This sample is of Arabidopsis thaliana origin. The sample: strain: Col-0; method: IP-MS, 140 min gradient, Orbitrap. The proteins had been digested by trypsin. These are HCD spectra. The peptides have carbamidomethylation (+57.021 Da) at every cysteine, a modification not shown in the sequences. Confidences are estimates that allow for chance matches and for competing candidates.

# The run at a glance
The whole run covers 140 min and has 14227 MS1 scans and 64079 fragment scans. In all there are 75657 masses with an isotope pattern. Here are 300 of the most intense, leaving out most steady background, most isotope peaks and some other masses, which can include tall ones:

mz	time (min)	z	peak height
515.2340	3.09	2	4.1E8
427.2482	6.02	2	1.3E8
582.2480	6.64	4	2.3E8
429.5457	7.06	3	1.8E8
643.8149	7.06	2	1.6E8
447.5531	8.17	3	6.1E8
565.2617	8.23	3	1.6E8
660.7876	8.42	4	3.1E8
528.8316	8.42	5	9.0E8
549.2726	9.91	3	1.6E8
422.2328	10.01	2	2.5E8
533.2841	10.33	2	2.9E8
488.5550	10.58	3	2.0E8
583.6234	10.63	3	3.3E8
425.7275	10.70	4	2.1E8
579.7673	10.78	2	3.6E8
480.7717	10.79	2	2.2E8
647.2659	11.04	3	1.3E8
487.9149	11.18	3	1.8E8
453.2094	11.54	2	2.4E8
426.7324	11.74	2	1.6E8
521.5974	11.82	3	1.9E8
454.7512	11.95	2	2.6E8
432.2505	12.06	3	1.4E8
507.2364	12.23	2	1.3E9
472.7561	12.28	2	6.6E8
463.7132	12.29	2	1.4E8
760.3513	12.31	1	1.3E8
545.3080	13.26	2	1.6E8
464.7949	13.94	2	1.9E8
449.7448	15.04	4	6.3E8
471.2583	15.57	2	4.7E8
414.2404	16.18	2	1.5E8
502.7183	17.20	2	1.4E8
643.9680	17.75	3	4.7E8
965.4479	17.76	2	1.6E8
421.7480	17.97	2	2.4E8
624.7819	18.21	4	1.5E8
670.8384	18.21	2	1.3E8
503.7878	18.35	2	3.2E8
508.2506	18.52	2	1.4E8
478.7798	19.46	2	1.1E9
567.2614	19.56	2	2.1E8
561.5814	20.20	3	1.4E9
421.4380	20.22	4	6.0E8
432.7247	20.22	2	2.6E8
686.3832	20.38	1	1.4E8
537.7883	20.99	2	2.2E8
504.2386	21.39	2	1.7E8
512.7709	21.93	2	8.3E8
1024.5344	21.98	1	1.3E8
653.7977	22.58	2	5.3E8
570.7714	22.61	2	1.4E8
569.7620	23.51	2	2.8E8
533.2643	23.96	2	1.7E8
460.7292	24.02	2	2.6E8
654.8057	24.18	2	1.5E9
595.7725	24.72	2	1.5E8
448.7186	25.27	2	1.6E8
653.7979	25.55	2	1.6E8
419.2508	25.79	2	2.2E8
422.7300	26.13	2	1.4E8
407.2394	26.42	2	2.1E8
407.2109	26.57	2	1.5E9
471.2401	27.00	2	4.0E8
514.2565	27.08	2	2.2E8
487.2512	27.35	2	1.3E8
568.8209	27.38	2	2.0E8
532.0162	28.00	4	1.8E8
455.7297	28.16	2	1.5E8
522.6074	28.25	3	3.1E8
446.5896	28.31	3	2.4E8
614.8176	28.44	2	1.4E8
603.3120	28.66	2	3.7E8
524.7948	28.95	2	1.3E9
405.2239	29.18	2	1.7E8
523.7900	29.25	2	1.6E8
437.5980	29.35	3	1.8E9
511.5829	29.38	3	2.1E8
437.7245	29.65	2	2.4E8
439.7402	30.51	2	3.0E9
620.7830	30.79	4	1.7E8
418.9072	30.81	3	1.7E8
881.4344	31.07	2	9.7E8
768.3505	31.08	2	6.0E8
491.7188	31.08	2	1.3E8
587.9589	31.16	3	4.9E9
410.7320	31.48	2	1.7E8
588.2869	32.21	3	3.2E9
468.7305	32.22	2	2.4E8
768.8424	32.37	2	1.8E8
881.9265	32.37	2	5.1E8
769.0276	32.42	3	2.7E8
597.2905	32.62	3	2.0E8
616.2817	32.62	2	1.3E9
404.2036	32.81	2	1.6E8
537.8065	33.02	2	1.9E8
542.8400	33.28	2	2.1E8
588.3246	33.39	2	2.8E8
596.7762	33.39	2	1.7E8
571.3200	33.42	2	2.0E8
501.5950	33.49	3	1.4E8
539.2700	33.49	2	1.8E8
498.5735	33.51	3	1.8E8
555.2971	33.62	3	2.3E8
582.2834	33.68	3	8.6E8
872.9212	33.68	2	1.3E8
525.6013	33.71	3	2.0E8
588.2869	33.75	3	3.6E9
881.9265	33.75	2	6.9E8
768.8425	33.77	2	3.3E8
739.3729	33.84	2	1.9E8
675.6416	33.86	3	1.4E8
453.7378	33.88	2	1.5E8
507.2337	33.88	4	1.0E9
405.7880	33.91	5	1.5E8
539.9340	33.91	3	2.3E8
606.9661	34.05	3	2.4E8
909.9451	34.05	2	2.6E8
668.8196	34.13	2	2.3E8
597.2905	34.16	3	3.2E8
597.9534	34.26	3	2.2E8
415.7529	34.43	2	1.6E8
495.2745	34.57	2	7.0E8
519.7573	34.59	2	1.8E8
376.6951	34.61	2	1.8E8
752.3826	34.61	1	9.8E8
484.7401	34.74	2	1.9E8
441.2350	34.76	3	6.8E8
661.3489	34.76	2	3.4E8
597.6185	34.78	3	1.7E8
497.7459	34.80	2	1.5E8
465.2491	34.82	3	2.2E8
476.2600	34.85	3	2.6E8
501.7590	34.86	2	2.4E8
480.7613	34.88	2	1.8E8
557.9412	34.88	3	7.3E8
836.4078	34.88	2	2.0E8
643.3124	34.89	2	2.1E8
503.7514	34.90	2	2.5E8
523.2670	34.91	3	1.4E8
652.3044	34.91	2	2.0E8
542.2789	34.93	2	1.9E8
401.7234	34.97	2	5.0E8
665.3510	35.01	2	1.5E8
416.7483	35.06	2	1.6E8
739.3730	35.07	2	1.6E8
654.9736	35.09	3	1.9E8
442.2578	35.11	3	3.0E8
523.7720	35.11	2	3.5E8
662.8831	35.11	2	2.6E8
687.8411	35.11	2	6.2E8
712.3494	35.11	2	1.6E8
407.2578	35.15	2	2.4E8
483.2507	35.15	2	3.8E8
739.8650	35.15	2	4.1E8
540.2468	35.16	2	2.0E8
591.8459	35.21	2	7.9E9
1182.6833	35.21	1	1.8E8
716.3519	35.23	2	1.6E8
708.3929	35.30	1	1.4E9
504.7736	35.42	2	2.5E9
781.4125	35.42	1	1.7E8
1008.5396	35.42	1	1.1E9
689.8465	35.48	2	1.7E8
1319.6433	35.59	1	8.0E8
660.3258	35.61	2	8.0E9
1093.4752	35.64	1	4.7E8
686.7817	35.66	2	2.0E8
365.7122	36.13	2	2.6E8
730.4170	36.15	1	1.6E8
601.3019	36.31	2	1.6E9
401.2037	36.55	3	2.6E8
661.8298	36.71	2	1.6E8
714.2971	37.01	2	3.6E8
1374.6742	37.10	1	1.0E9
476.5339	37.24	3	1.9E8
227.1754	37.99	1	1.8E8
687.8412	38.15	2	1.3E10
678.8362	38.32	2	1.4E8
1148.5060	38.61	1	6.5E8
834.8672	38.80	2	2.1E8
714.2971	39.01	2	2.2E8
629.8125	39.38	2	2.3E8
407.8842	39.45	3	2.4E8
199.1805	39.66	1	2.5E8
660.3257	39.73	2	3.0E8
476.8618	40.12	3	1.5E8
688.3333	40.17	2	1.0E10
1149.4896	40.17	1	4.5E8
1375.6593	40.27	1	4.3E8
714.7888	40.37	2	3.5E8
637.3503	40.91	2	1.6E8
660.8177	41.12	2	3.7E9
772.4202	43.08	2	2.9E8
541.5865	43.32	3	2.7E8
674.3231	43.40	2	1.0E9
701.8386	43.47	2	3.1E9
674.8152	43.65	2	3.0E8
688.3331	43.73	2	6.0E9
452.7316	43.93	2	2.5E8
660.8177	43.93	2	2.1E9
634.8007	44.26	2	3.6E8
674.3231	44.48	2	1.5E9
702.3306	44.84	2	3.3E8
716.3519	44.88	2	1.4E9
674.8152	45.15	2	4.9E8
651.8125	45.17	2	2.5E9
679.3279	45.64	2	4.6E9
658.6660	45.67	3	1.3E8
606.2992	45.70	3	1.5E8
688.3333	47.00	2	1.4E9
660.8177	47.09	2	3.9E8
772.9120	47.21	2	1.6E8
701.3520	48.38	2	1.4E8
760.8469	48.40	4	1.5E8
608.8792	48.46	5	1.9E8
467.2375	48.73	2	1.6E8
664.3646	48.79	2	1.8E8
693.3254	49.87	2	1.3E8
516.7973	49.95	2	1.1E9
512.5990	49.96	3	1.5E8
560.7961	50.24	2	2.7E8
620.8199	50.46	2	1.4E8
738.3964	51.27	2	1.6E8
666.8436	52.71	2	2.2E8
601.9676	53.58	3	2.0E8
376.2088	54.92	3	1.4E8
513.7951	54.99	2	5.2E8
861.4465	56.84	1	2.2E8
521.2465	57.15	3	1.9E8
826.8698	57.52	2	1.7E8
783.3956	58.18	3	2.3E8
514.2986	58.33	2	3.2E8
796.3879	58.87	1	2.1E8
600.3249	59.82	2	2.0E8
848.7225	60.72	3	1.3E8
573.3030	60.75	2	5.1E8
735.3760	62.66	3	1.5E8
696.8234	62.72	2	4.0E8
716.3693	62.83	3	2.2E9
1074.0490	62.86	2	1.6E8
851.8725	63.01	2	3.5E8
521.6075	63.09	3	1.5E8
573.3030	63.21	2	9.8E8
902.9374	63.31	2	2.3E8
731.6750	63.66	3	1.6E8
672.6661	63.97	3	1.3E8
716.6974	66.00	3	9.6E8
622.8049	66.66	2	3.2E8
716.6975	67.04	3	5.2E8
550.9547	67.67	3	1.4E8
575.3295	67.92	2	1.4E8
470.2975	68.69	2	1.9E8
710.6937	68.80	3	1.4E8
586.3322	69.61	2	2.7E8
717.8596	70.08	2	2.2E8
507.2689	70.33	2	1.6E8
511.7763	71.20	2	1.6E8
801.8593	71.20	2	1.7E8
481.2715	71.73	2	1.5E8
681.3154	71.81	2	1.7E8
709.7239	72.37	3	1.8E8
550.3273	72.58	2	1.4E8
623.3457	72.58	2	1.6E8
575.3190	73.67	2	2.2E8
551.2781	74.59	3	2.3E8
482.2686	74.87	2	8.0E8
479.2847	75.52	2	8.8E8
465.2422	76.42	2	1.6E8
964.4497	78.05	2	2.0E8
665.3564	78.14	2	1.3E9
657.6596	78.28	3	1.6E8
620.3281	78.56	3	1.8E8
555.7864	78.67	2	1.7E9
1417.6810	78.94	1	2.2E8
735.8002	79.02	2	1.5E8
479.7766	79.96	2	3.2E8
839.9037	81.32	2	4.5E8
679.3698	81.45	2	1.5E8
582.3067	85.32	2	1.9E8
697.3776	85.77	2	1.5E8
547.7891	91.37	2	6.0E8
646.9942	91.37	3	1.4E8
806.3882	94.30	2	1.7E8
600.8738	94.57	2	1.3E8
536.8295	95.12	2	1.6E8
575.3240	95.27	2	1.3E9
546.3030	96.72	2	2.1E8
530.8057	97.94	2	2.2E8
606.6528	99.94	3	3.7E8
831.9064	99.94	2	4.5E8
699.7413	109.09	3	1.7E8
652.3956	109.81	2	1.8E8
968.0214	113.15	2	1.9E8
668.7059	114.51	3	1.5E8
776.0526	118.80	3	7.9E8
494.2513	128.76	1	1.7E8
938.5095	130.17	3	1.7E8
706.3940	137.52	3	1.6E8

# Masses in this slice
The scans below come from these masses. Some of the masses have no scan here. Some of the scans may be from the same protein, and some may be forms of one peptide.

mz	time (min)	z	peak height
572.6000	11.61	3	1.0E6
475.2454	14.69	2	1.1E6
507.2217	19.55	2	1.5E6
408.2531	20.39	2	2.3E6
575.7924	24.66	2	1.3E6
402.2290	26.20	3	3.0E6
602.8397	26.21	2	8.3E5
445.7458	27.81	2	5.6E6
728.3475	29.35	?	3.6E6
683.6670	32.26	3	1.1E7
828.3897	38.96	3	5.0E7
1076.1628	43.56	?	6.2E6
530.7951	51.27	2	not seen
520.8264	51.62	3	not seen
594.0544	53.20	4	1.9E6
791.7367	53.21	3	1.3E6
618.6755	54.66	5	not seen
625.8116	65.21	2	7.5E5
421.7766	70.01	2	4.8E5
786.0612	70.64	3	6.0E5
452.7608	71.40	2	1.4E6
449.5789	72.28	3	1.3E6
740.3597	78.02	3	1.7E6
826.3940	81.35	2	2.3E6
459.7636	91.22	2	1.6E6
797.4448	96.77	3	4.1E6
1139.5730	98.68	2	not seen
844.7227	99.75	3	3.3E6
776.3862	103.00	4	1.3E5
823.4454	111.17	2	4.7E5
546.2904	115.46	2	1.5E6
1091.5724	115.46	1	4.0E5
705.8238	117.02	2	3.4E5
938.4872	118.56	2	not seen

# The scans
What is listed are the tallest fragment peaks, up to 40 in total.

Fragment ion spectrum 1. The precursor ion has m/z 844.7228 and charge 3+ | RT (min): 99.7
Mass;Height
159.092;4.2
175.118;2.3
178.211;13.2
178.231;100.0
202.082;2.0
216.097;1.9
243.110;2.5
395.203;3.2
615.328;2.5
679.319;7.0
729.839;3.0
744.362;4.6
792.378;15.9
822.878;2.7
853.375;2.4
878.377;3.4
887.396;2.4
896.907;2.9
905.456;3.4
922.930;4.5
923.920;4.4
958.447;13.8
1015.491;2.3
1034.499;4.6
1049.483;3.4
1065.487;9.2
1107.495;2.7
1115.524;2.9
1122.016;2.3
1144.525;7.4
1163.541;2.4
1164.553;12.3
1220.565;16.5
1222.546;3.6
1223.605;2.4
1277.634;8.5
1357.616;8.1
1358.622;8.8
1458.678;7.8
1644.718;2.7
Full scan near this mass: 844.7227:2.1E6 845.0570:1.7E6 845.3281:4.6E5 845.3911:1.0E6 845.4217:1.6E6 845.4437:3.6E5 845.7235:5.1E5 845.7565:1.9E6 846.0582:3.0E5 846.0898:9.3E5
Annotation: y1 (175.118) | y3 (395.203) | y6 (792.378) | y7 (905.456) | y8 (1034.499) | y9 (1163.541) | y10 (1220.565) | y11 (1357.616) | y11++ (679.319) | y12 (1458.678) | y12++ (729.839) | y13++ (822.878) | y14++ (887.396) | y15++ (922.930) | y16++ (958.447) | y19++ (1115.524) | y18-H2O++ (1049.483) | imm(W) (159.092) | y11 isotope (1358.622)
Ranked matches:
1) SSQNSLAAEWTHGEELPNWYGR (confident)
From: Protein PAT1 homolog (PAT1, Q0WPK4)

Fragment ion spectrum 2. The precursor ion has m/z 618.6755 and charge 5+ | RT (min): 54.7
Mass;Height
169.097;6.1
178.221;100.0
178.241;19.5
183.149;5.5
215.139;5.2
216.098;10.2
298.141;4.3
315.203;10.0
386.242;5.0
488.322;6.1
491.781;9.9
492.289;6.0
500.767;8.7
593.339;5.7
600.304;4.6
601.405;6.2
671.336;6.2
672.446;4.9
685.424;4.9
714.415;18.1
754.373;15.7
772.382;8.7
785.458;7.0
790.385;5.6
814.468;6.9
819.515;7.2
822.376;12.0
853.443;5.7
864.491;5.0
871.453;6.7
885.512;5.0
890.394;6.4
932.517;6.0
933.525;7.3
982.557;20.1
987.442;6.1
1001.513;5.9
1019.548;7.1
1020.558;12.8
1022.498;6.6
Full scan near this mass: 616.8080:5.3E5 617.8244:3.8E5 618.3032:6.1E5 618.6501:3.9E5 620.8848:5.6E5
Annotation: -
Ranked matches: unidentified
Part of the spectrum fits: KDDVAAATVPAETVVAPAK [z=3] - y3 (315.203) | y4 (386.242) | b7 (671.336) | y7 (685.424) | b8 (772.382) | y8 (814.468) | b9 (871.453) | y10 (982.557)

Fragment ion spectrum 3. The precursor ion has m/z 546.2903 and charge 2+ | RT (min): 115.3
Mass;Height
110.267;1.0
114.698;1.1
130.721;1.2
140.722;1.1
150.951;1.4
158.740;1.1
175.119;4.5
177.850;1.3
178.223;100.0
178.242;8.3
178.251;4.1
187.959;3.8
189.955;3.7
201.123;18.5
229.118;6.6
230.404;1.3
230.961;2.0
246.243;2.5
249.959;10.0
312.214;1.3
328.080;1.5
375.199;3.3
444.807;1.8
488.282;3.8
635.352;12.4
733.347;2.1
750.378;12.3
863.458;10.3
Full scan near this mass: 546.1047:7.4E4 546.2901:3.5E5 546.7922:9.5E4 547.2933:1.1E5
Annotation: y1 (175.119) | y3 (375.199) | y4 (488.282) | y5 (635.352) | y6 (750.378) | y7 (863.458) | b2 (229.118) | y6-NH3 (733.347) | a2 (201.123)
Ranked matches:
1) DIIDFLAER (confident)
From: Uncharacterized protein (At4g37090, A0A5S9XZC8)

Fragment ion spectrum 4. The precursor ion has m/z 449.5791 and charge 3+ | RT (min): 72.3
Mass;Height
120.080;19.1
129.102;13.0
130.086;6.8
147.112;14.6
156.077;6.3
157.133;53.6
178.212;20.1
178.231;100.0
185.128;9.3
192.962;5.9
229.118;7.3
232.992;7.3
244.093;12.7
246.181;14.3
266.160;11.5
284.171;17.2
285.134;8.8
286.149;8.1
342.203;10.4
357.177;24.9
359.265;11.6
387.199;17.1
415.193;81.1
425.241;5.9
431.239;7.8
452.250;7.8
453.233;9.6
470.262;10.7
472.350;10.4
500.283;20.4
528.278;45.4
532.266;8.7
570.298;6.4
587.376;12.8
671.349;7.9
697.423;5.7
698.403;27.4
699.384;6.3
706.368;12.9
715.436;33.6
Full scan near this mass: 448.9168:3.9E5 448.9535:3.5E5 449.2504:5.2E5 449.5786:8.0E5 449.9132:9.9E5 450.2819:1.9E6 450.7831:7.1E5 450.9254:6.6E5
Annotation: y1 (147.112) | y2 (284.171) | y3 (431.239) | y6 (706.368) | b2 (286.149) | b3 (415.193) | b4 (528.278) | y1-H2O (129.102) | y1-NH3 (130.086) | y2-H2O (266.160) | a3 (387.199) | a4 (500.283) | imm(F) (120.080)
Ranked matches:
1) REEILGAFFHK (confident)
From: Biotin--protein ligase 1, chloroplastic (HCS1, Q9SL92)

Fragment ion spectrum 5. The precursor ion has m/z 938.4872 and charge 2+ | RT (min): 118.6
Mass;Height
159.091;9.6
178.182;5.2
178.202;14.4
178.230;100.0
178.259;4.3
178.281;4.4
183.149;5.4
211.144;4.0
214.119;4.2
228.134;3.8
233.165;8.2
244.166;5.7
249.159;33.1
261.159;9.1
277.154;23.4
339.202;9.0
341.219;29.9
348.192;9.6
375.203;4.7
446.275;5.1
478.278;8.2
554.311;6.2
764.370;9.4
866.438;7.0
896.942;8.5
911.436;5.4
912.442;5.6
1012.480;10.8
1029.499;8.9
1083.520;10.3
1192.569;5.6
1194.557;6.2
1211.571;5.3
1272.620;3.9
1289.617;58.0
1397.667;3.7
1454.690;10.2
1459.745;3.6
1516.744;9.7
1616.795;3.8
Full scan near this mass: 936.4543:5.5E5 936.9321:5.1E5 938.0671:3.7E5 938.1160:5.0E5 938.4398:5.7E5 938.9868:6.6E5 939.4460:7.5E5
Annotation: y7 (866.438) | y8 (1029.499) | y9 (1192.569) | y10 (1289.617) | y13 (1516.744) | b2 (261.159) | y8-NH3 (1012.480) | a2 (233.165) | int VGG (214.119) | int GGL (228.134)
Ranked matches:
1) IFVGGLPYYFTESQVR (fairly confident)
From: Splicing factor U2af large subunit A (U2AF65A, O23212)

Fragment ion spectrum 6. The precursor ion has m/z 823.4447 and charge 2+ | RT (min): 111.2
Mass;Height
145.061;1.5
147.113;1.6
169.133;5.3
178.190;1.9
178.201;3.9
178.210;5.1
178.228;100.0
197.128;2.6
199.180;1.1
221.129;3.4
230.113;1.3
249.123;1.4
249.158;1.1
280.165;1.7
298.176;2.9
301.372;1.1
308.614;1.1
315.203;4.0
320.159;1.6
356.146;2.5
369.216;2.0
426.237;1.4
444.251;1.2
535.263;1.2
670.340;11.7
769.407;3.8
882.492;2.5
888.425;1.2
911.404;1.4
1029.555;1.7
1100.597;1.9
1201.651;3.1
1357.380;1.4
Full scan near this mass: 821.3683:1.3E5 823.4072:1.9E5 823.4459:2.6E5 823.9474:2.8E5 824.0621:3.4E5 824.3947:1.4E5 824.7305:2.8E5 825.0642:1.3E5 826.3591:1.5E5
Annotation: y1 (147.113) | y3 (315.203) | y6 (670.340) | y7 (769.407) | y8 (882.492) | y9 (1029.555) | y10 (1100.597) | y11 (1201.651) | b2 (249.123) | y3-NH3 (298.176) | y4-H2O (426.237) | a2 (221.129) | int TAF (320.159) | int PEE (356.146) | int PVTA (369.216)
Ranked matches:
1) TFPVTAFIVPEEPAK (confident)
From: Uncharacterized protein (AXX17_At1g09210, A0A178W8C5)

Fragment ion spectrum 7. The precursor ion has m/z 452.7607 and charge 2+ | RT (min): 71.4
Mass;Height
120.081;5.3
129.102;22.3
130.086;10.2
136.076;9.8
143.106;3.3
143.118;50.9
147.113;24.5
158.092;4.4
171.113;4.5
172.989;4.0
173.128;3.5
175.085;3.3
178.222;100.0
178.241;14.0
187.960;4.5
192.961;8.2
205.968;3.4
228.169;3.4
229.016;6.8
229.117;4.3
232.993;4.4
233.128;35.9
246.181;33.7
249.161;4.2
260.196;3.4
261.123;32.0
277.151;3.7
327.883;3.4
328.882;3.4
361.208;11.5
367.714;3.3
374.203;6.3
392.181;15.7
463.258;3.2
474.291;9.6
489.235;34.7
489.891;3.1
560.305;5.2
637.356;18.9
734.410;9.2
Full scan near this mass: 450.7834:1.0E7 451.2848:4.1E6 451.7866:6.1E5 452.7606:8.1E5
Annotation: y1 (147.113) | y2 (246.181) | y3 (361.208) | y4 (474.291) | y5 (637.356) | y6 (734.410) | b2 (171.113) | y1-H2O (129.102) | y1-NH3 (130.086) | y2-H2O (228.169) | a2 (143.118) | int YID (392.181) | int PYID (489.235) | imm(Y) (136.076)
Ranked matches:
1) GLPYIDVK (confident)
From: Biotin--protein ligase 1, chloroplastic (HCS1, Q9SL92)

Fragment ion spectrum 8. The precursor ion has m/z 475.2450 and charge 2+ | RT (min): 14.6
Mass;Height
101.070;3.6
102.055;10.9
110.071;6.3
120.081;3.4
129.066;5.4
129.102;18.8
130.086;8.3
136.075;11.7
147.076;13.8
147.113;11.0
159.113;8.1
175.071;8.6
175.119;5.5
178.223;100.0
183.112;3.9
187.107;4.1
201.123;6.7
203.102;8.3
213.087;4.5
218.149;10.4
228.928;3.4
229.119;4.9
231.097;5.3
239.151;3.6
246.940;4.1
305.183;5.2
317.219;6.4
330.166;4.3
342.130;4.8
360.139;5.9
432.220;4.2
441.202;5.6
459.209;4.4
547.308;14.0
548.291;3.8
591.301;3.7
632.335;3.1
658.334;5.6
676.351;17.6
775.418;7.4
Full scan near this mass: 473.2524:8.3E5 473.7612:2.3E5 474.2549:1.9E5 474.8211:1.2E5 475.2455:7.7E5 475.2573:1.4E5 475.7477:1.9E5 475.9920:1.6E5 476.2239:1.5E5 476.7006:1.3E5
Annotation: y1 (147.113) | y2 (218.149) | y3 (317.219) | y5 (547.308) | y6 (676.351) | y7 (775.418) | b2 (175.071) | y1-H2O (129.102) | y1-NH3 (130.086) | y2-NH3 (201.123) | y6-H2O (658.334) | y6-NH3++ (330.166) | a2 (147.076) | int ETE-H2O (342.130) | int ETE (360.139) | int VETE (459.209) | imm(E) (102.055)
Ranked matches:
1) SSVETEVAK (confident)
From: Biotin--protein ligase 1, chloroplastic (HCS1, Q9SL92)

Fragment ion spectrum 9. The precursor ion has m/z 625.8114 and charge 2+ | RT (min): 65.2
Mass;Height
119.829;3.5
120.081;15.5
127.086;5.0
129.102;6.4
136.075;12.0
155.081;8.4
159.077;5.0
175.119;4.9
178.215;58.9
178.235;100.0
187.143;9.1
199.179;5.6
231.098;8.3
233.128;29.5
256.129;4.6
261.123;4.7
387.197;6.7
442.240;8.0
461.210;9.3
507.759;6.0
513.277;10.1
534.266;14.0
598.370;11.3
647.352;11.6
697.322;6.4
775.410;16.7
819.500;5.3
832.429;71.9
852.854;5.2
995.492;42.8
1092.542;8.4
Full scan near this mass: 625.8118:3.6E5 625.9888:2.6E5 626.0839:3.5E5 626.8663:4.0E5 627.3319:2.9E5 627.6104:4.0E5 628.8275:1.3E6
Annotation: y2 (231.098) | y3 (387.197) | y4 (534.266) | y5 (647.352) | y6 (775.410) | y7 (832.429) | y8 (995.492) | y9 (1092.542) | b2 (159.077) | b3 (256.129) | int GP-CO (127.086) | int GP (155.081) | int PY-CO (233.128) | int PY (261.123) | imm(F) (120.081) | imm(Y) (136.075)
Ranked matches:
1) TGPYGQIFRPD (confident)
From: Tubulin beta-6 chain (TUBB6, P29514)

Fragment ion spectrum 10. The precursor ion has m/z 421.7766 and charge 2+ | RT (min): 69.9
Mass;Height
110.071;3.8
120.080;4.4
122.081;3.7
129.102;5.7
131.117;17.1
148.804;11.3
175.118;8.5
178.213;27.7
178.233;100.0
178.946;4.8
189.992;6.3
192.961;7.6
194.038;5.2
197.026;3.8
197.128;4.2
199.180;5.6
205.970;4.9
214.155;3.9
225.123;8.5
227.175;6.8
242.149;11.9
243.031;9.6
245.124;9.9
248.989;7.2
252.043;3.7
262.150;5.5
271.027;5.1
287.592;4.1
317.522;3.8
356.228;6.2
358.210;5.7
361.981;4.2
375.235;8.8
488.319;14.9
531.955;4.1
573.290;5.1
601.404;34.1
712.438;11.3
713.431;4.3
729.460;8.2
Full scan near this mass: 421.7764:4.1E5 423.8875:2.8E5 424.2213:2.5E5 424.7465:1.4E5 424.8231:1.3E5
Annotation: y1 (175.118) | y2 (262.150) | y3 (375.235) | y4 (488.319) | y5 (601.404) | y6 (729.460) | b2 (242.149) | y2-NH3 (245.124) | y3-NH3 (358.210) | y6-NH3 (712.438) | y6-H2O++ (356.228) | b2-NH3 (225.123) | a2 (214.155)
Ranked matches:
1) LQLLLSR (tentative)
2) LQLIISR (tentative)
The I/L forms fit the peaks equally well.
From: IAA-amino acid hydrolase ILR1-like 3 (ILL3, O81641)

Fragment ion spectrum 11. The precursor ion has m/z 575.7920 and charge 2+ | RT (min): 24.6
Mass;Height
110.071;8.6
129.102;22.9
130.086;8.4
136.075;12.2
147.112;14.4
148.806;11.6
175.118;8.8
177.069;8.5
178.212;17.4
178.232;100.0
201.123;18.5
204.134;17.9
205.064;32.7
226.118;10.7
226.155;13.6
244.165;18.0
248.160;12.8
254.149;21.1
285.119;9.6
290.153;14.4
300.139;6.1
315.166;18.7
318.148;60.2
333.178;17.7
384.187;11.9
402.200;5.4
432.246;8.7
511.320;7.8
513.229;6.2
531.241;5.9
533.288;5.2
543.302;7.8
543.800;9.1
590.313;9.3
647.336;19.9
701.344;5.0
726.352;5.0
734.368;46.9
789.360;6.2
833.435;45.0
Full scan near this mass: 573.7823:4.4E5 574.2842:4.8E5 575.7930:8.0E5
Annotation: y1 (147.112) | y2 (204.134) | y3 (333.178) | y4 (432.246) | y5 (533.288) | y6 (590.313) | y7 (647.336) | y8 (734.368) | y9 (833.435) | b2 (205.064) | b3 (318.148) | y1-H2O (129.102) | y1-NH3 (130.086) | y3-H2O (315.166) | b3-CH4SO (254.149) | b3-H2O (300.139) | a2 (177.069) | a3 (290.153) | int TV (201.123)
Ranked matches:
1) M[+15.9949]GIVSGGTVEGK (confident)
From: RRM domain-containing protein (AN1_LOCUS1429, A0A654EBF5)

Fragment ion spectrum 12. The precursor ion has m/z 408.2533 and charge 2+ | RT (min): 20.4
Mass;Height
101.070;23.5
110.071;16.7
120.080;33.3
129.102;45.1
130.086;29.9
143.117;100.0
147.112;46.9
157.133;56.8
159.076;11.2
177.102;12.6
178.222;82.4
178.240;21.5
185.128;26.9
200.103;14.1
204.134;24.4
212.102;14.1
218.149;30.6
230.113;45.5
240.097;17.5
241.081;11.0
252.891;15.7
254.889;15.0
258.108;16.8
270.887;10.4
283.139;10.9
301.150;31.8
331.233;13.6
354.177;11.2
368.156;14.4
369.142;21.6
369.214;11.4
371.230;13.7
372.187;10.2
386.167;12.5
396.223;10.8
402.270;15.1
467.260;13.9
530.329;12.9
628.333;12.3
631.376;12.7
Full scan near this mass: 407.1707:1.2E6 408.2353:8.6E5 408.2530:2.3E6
Annotation: y1 (147.112) | y2 (218.149) | y3 (331.233) | y4 (402.270) | y6 (530.329) | y7 (631.376) | b2 (185.128) | y1-H2O (129.102) | y1-NH3 (130.086) | b5-H2O (396.223) | b6-H2O (467.260) | a2 (157.133) | int GAA (200.103) | int ATG-H2O (212.102) | int ATG (230.113) | int ATGA (301.150)
Ranked matches:
1) LATGAALAK (confident)
From: Uncharacterized protein (At4g37090, A0A5S9XZC8)

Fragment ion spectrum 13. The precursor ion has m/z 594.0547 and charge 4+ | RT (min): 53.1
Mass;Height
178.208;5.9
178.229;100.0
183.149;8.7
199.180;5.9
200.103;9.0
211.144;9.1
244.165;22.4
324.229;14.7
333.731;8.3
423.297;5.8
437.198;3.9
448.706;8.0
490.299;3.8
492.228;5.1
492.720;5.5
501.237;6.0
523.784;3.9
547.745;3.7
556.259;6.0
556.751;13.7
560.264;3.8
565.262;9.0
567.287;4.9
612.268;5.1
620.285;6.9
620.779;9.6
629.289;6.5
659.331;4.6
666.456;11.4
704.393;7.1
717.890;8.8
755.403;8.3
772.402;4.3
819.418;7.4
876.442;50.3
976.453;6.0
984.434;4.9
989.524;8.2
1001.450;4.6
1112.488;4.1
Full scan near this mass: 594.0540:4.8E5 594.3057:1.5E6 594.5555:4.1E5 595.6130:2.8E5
Annotation: y2 (244.165) | y6 (666.456) | y6++ (333.731) | y15++ (876.442) | b7++ (437.198) | b8 (1001.450) | b8++ (501.237) | b9++ (565.262) | b10++ (629.289) | b8-NH3 (984.434) | b8-H2O++ (492.228) | b8-NH3++ (492.720) | b9-NH3 (1112.488) | b9-H2O++ (556.259) | b9-NH3++ (556.751) | b10-H2O++ (620.285) | b10-NH3++ (620.779) | int PI-CO (183.149) | int PI (211.144) | int PIL (324.229) | int PILV (423.297)
Ranked matches:
1) QLHQDHNQQQFSSEPILVPK (fairly confident)
From: Protein PAT1 homolog (PAT1, Q0WPK4)

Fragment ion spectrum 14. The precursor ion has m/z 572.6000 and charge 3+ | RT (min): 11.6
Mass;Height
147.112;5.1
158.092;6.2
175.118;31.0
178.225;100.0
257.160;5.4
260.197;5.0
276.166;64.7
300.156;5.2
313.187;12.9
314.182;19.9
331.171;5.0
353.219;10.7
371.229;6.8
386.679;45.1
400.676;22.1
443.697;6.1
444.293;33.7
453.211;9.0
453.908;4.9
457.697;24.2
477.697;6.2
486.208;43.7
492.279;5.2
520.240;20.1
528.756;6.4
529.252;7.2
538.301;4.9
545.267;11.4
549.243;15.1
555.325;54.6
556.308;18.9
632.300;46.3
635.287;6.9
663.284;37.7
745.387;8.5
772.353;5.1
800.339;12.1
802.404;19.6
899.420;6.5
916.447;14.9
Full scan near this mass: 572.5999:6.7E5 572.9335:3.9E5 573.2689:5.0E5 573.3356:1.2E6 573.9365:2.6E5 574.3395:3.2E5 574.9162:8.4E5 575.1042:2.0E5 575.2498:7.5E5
Annotation: y1 (175.118) | y2 (276.166) | y5 (545.267) | y6 (632.300) | y7 (745.387) | y8 (802.404) | y9 (916.447) | b4 (549.243) | b6 (663.284) | b7 (800.339) | b7++ (400.676) | b8++ (457.697) | b9++ (486.208) | y1-NH3 (158.092) | y9-NH3 (899.420) | b9-NH3++ (477.697) | a6 (635.287) | a7 (772.353)
Ranked matches:
1) YRNDGGHNGISGPDTR (confident)
From: RRM domain-containing protein (AN1_LOCUS1429, A0A654EBF5)

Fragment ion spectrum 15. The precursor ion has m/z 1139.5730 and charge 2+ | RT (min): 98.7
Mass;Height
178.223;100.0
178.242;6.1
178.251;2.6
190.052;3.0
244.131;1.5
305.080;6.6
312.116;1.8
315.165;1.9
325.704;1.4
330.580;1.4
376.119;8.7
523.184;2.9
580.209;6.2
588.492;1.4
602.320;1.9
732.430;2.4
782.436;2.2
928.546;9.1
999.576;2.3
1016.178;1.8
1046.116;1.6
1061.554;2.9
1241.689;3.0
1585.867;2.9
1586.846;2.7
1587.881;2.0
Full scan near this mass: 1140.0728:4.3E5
Annotation: y6 (732.430) | y8 (928.546) | y9 (999.576) | y11 (1241.689) | y15 (1585.867) | b1 (190.052) | b2 (305.080) | b3 (376.119) | b4 (523.184) | b5 (580.209) | int SLN (315.165)
Ranked matches:
1) [+42.0106]-M[+15.9949]DAFGIGSSLNQAPVTQDLKK (confident)
From: Protein PAT1 homolog (PAT1, Q0WPK4)

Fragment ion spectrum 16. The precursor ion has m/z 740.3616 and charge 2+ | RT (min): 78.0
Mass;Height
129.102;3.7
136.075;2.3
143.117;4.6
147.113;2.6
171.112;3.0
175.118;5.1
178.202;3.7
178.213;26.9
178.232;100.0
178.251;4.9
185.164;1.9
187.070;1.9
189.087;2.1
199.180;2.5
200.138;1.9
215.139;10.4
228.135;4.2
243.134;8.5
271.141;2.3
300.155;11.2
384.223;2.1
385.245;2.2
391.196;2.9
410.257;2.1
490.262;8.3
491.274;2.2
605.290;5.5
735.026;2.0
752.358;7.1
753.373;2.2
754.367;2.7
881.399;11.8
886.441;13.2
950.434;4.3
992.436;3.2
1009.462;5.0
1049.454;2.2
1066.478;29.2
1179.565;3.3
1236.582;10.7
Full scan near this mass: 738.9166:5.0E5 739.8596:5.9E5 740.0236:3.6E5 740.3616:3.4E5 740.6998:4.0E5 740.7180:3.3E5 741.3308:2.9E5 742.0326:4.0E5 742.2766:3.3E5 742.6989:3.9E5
Annotation: y1 (175.118) | y3 (391.196) | y4 (490.262) | y5 (605.290) | y6 (752.358) | y7 (881.399) | y8 (1009.462) | y9 (1066.478) | y10 (1179.565) | y11 (1236.582) | b2 (243.134) | b3 (300.155) | y8-NH3 (992.436) | y9-NH3 (1049.454) | a2 (215.139) | int GLG (228.135)
Ranked matches:
1) LEGLGQEFDVSER selected as M+1 (confident)
From: T17B22.17 protein (PWO1, Q9M9N3)

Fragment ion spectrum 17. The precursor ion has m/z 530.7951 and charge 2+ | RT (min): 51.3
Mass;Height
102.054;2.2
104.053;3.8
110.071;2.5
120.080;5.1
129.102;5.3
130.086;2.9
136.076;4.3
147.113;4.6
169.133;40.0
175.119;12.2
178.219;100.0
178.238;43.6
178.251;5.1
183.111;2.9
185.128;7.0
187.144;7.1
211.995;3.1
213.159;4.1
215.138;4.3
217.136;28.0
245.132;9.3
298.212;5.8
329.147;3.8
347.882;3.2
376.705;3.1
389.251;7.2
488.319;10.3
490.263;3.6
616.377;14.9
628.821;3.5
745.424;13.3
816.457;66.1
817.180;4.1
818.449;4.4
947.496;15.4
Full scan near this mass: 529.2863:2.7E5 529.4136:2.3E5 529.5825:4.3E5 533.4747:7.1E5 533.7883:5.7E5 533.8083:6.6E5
Annotation: y1 (175.119) | y3 (389.251) | y4 (488.319) | y5 (616.377) | y6 (745.424) | y7 (816.457) | y8 (947.496) | b2 (245.132) | a2 (217.136) | int AEQ (329.147) | imm(E) (102.054) | imm(M) (104.053)
Ranked matches:
1) LMAEQVTLR (confident)
From: Uncharacterized protein (At4g37090, A0A5S9XZC8)

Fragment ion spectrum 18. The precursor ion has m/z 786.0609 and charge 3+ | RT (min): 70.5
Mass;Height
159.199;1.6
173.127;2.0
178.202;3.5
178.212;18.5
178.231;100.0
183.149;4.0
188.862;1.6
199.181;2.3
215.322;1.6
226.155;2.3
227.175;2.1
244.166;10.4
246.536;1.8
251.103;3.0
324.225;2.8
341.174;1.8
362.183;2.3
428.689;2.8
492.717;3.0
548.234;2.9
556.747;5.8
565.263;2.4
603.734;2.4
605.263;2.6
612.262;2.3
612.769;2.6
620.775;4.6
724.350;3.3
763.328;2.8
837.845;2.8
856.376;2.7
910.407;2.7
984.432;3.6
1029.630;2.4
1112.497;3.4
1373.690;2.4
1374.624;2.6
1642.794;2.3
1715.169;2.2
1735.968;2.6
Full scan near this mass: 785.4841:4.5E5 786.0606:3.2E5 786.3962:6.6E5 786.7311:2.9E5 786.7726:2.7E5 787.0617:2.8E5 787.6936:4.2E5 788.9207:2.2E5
Compared with scan 13, this peptide measures about 17.03 Da lighter. The peaks in common include that scan's y2. Moved by the same mass, divided by the ion's charge: that scan's b7++ to 428.689, b8 to 984.432, b8++ to 492.717, b9++ to 556.747, b10++ to 620.775.
Annotation: y2 (244.166) | b3 (362.183) | b5 (605.263) | b7 (856.376) | b7++ (428.689) | b8 (984.432) | b8++ (492.717) | b9 (1112.497) | b9++ (556.747) | b10++ (620.775) | y2-H2O (226.155) | b9-NH3++ (548.234) | b10-NH3++ (612.262) | b10-NH3++ isotope (612.769)
Ranked matches:
1) [-17.0265]-QLHQDHNQQQFSSEPILVPK (fairly confident)
From: Protein PAT1 homolog (PAT1, Q0WPK4)

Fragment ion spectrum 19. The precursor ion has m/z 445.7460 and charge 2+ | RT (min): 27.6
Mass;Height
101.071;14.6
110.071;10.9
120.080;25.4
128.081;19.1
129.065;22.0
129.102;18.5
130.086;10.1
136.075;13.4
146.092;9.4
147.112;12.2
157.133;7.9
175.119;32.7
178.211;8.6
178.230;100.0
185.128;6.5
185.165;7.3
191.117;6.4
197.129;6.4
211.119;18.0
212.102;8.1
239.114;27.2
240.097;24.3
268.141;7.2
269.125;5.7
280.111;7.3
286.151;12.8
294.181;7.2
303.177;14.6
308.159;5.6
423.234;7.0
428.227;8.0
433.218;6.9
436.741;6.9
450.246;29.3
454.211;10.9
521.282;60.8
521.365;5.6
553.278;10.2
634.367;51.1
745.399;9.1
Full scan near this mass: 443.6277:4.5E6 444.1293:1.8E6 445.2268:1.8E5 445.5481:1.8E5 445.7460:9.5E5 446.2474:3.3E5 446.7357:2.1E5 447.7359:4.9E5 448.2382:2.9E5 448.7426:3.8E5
Annotation: y1 (175.119) | y2 (303.177) | y3 (450.246) | y4 (521.282) | y5 (634.367) | y2-NH3 (286.151) | y3-NH3 (433.218) | y6-NH3 (745.399) | b2-H2O (239.114) | b2-NH3 (240.097) | b4-H2O (423.234) | a1 (101.071) | p-H2O++ (436.741) | int IA-CO (157.133) | int IA (185.128) | imm(F) (120.080)
Ranked matches:
1) QQIAFQR (confident)
From: Splicing factor U2af large subunit A (U2AF65A, O23212)

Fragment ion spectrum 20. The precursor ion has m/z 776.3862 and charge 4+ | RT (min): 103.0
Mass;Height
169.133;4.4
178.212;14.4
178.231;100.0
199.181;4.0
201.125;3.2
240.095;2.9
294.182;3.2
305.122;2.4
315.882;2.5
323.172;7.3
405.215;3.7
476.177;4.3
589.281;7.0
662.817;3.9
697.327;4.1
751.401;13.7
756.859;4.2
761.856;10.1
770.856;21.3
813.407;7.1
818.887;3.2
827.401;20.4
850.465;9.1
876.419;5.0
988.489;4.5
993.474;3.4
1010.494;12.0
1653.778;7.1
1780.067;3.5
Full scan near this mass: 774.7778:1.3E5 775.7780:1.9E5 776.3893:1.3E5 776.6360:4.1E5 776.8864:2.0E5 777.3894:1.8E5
Annotation: y2 (294.182) | y6 (751.401) | y7 (850.465) | y8 (1010.494) | b2 (201.125) | b11++ (589.281) | b12++ (662.817) | b14++ (770.856) | b15 (1653.778) | b15++ (827.401) | y3-NH3 (405.215) | y8-NH3 (993.474) | b13-H2O++ (697.327) | b14-H2O++ (761.856) | b15-NH3++ (818.887) | b19-H2O++ (988.489) | int CVTD (476.177)
Ranked matches:
1) LSSTHDVVSHNFSELPVGSVCVTDIQFK (fairly confident)
From: Biotin--protein ligase 1, chloroplastic (HCS1, Q9SL92)

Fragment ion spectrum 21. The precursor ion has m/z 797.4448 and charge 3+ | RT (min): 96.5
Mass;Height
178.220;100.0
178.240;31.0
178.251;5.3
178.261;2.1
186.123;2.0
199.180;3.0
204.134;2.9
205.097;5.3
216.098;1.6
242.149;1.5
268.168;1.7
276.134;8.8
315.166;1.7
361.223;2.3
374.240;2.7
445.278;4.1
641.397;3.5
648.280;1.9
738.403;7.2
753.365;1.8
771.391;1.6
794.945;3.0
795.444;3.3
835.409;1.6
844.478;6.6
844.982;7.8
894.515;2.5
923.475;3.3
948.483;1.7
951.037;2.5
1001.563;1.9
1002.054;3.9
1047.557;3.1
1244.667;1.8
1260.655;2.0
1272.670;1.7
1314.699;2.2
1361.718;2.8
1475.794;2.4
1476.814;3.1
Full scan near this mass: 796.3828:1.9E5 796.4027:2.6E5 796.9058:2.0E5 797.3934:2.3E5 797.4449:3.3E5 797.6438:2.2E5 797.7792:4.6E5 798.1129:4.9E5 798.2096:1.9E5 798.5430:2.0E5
Annotation: y2 (204.134) | y4 (374.240) | y5 (445.278) | y7 (641.397) | y15 (1475.794) | y15++ (738.403) | y16++ (794.945) | y17++ (844.478) | y19++ (951.037) | y20++ (1001.563) | b2 (205.097) | b3 (276.134) | y2-H2O (186.123) | y14-NH3 (1361.718) | int GAL (242.149) | int PVA (268.168) | int TNV (315.166) | y16++ isotope (795.444) | y17++ isotope (844.982)
Ranked matches:
1) FGALTNVVIPRPSPNGEPVAGLGK (fairly confident)
From: Splicing factor U2af large subunit A (U2AF65A, O23212)

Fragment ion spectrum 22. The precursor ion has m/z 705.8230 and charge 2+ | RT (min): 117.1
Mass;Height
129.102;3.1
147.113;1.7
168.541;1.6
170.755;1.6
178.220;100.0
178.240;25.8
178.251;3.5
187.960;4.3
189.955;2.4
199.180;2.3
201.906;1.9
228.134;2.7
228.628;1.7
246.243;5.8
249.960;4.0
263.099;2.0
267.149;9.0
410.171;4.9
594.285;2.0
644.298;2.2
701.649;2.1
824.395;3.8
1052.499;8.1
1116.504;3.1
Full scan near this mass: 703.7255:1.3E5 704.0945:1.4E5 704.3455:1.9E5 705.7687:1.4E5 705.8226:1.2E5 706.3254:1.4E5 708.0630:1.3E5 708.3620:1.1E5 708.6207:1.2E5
Annotation: y1 (147.113) | y5 (594.285) | y9 (1116.504) | b3 (410.171) | y1-H2O (129.102) | y7-CH4SO (824.395) | y9-CH4SO (1052.499) | a2 (267.149)
Ranked matches:
1) FFDLFM[+15.9949]DQGFK (fairly confident)
From: Biotin--protein ligase 1, chloroplastic (HCS1, Q9SL92)

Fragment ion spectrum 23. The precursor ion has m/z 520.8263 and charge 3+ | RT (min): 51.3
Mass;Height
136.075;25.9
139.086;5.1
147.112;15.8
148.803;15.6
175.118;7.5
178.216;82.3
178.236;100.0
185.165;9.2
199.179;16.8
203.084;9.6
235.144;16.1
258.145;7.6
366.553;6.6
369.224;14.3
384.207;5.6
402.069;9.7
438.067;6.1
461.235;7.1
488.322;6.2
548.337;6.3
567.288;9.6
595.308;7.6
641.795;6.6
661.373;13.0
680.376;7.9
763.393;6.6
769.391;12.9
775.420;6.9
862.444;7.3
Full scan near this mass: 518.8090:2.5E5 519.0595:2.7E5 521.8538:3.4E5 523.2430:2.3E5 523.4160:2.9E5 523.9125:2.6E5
Annotation: -
Ranked matches: unassigned

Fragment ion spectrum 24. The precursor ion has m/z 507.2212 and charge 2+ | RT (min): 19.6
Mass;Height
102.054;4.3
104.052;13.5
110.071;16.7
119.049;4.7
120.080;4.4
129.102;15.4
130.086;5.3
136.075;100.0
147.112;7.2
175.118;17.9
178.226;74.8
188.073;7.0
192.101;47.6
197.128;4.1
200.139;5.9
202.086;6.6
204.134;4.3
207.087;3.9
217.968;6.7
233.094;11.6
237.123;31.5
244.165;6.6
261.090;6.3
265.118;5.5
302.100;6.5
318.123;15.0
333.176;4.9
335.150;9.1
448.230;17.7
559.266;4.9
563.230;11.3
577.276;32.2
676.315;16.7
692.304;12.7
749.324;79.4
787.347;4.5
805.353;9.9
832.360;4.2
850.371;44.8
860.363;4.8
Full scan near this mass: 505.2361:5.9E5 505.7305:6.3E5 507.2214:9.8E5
Annotation: y1 (175.118) | y2 (335.150) | y3 (448.230) | y4 (577.276) | y5 (692.304) | y6 (749.324) | y7 (850.371) | b2 (265.118) | y2-NH3 (318.123) | y4-H2O (559.266) | y7-H2O (832.360) | a2 (237.123) | int GDE (302.100) | imm(E) (102.054) | imm(Y) (136.075)
Ranked matches:
1) YTGDEICR (confident)
From: Uncharacterized protein (AXX17_At1g09210, A0A178W8C5)

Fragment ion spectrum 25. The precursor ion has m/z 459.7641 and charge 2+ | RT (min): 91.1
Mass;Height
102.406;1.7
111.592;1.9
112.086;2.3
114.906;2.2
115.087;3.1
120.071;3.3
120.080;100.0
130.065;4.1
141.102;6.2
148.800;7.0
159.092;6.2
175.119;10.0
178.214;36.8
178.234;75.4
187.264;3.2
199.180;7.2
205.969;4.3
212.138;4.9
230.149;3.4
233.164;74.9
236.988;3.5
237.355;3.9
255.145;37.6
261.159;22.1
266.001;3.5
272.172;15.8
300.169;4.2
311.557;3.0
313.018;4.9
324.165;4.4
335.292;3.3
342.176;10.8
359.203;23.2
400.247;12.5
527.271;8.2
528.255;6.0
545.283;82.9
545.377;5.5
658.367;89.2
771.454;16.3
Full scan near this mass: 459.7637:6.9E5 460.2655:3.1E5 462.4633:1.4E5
Annotation: y1 (175.119) | y2 (272.172) | y3 (359.203) | y4 (545.283) | y5 (658.367) | y6 (771.454) | b2 (261.159) | y2-NH3 (255.145) | y3-NH3 (342.176) | y4-H2O (527.271) | y4-NH3 (528.255) | a2 (233.164) | int IW (300.169) | imm(R-NH3) (112.086) | imm(F) (120.080) | imm(W) (159.092)
Ranked matches:
1) FLIWSPR (confident)
From: Biotin--protein ligase 1, chloroplastic (HCS1, Q9SL92)

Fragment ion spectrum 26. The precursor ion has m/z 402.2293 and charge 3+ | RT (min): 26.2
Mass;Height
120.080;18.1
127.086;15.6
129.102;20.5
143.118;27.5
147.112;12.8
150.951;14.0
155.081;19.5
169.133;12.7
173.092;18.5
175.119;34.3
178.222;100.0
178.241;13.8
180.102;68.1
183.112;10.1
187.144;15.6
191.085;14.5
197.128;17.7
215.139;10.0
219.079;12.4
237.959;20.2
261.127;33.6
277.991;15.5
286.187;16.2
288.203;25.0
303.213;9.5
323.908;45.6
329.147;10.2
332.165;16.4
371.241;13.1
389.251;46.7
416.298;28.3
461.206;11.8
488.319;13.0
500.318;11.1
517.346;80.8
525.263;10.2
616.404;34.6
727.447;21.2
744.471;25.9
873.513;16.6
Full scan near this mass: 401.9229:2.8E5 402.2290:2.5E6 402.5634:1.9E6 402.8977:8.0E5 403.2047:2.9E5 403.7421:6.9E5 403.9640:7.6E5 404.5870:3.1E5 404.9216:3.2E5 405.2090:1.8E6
Annotation: y1 (147.112) | y2 (303.213) | y3 (416.298) | y4 (517.346) | y6 (744.471) | y7 (873.513) | b2 (261.127) | b3 (332.165) | b4 (461.206) | y1-H2O (129.102) | y2-NH3 (286.187) | y4-NH3 (500.318) | y6-NH3 (727.447) | b2-CH4SO (197.128) | b5-CH4SO (525.263) | int AEQ (329.147) | int TLR (371.241)
Ranked matches:
1) LM[+15.9949]AEQVTLRK (confident)
From: Uncharacterized protein (At4g37090, A0A5S9XZC8)

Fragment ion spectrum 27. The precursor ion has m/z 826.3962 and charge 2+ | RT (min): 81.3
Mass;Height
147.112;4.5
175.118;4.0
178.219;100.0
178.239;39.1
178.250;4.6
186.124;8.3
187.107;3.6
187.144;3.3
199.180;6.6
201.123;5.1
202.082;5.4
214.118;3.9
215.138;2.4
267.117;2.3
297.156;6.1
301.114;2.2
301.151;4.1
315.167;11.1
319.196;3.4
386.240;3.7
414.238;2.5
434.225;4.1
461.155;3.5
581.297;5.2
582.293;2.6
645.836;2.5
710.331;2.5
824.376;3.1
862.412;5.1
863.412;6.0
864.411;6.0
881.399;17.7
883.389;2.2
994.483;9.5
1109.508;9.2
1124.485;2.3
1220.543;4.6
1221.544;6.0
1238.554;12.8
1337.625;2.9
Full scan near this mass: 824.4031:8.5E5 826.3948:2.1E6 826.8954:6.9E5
Annotation: -
Ranked matches: no peptide assigned

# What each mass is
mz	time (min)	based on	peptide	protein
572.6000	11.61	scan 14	YRNDGGHNGISGPDTR	RRM domain-containing protein (A0A654EBF5)
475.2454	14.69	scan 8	SSVETEVAK	HCS1
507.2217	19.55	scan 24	YTGDEICR	Uncharacterized protein (A0A178W8C5)
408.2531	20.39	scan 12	LATGAALAK	Uncharacterized protein (A0A5S9XZC8)
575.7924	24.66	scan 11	M[+15.9949]GIVSGGTVEGK	RRM domain-containing protein (A0A654EBF5)
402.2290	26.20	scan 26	LM[+15.9949]AEQVTLRK	Uncharacterized protein (A0A5S9XZC8)
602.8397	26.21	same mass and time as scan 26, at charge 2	LM[+15.9949]AEQVTLRK	Uncharacterized protein (A0A5S9XZC8)
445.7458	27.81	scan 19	QQIAFQR	U2AF65A
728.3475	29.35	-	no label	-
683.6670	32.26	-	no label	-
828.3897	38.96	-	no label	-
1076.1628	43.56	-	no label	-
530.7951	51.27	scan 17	LMAEQVTLR	Uncharacterized protein (A0A5S9XZC8)
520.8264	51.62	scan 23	no label	-
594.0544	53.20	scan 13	QLHQDHNQQQFSSEPILVPK	PAT1
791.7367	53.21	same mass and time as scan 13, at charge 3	QLHQDHNQQQFSSEPILVPK	PAT1
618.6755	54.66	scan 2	no label	-
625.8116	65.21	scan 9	TGPYGQIFRPD	TUBB6
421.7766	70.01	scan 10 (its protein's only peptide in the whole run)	LQLLLSR (I or L uncertain)	ILL3 (rests on one peptide)
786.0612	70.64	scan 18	[-17.0265]-QLHQDHNQQQFSSEPILVPK	PAT1
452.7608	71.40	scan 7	GLPYIDVK	HCS1
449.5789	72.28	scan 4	REEILGAFFHK	HCS1
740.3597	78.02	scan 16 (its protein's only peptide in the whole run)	LEGLGQEFDVSER selected as M+1	PWO1 (rests on one peptide)
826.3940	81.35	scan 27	no label	-
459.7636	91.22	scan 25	FLIWSPR	HCS1
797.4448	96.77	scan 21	FGALTNVVIPRPSPNGEPVAGLGK	U2AF65A
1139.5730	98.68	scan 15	[+42.0106]-M[+15.9949]DAFGIGSSLNQAPVTQDLKK	PAT1
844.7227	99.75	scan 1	SSQNSLAAEWTHGEELPNWYGR	PAT1
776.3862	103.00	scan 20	LSSTHDVVSHNFSELPVGSVCVTDIQFK	HCS1
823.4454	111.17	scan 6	TFPVTAFIVPEEPAK	Uncharacterized protein (A0A178W8C5)
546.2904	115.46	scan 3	DIIDFLAER	Uncharacterized protein (A0A5S9XZC8)
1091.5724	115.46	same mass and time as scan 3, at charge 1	DIIDFLAER	Uncharacterized protein (A0A5S9XZC8)
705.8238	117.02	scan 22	FFDLFM[+15.9949]DQGFK	HCS1
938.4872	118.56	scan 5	IFVGGLPYYFTESQVR	U2AF65A

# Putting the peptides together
- Scans 1, 13, 15 and 18: 3 peptides of Protein PAT1 homolog (PAT1, Q0WPK4). These scans cover residues 1-21, 113-134 and 176-195 of its 793 residues.
- Scans 3, 12, 17 and 26: 4 peptides of Uncharacterized protein (At4g37090, A0A5S9XZC8). These scans cover residues 50-59, 91-99 and 172-180 of its 186 residues.
- Scans 4, 7, 8, 20, 22 and 25: 6 peptides of Biotin--protein ligase 1, chloroplastic (HCS1, Q9SL92). These scans cover residues 53-61, 113-147, 200-207, 270-280 and 284-294 of its 367 residues.
- Scans 5, 19 and 21: 3 peptides of Splicing factor U2af large subunit A (U2AF65A, O23212). These scans cover residues 361-376, 455-461 and 505-528 of its 573 residues.
- Scans 6 and 24: 2 peptides of Uncharacterized protein (AXX17_At1g09210, A0A178W8C5). These scans cover residues 15-22 and 130-144 of its 179 residues.
- Scans 11 and 14: 2 peptides of RRM domain-containing protein (AN1_LOCUS1429, A0A654EBF5). These scans cover residues 82-109 of its 574 residues.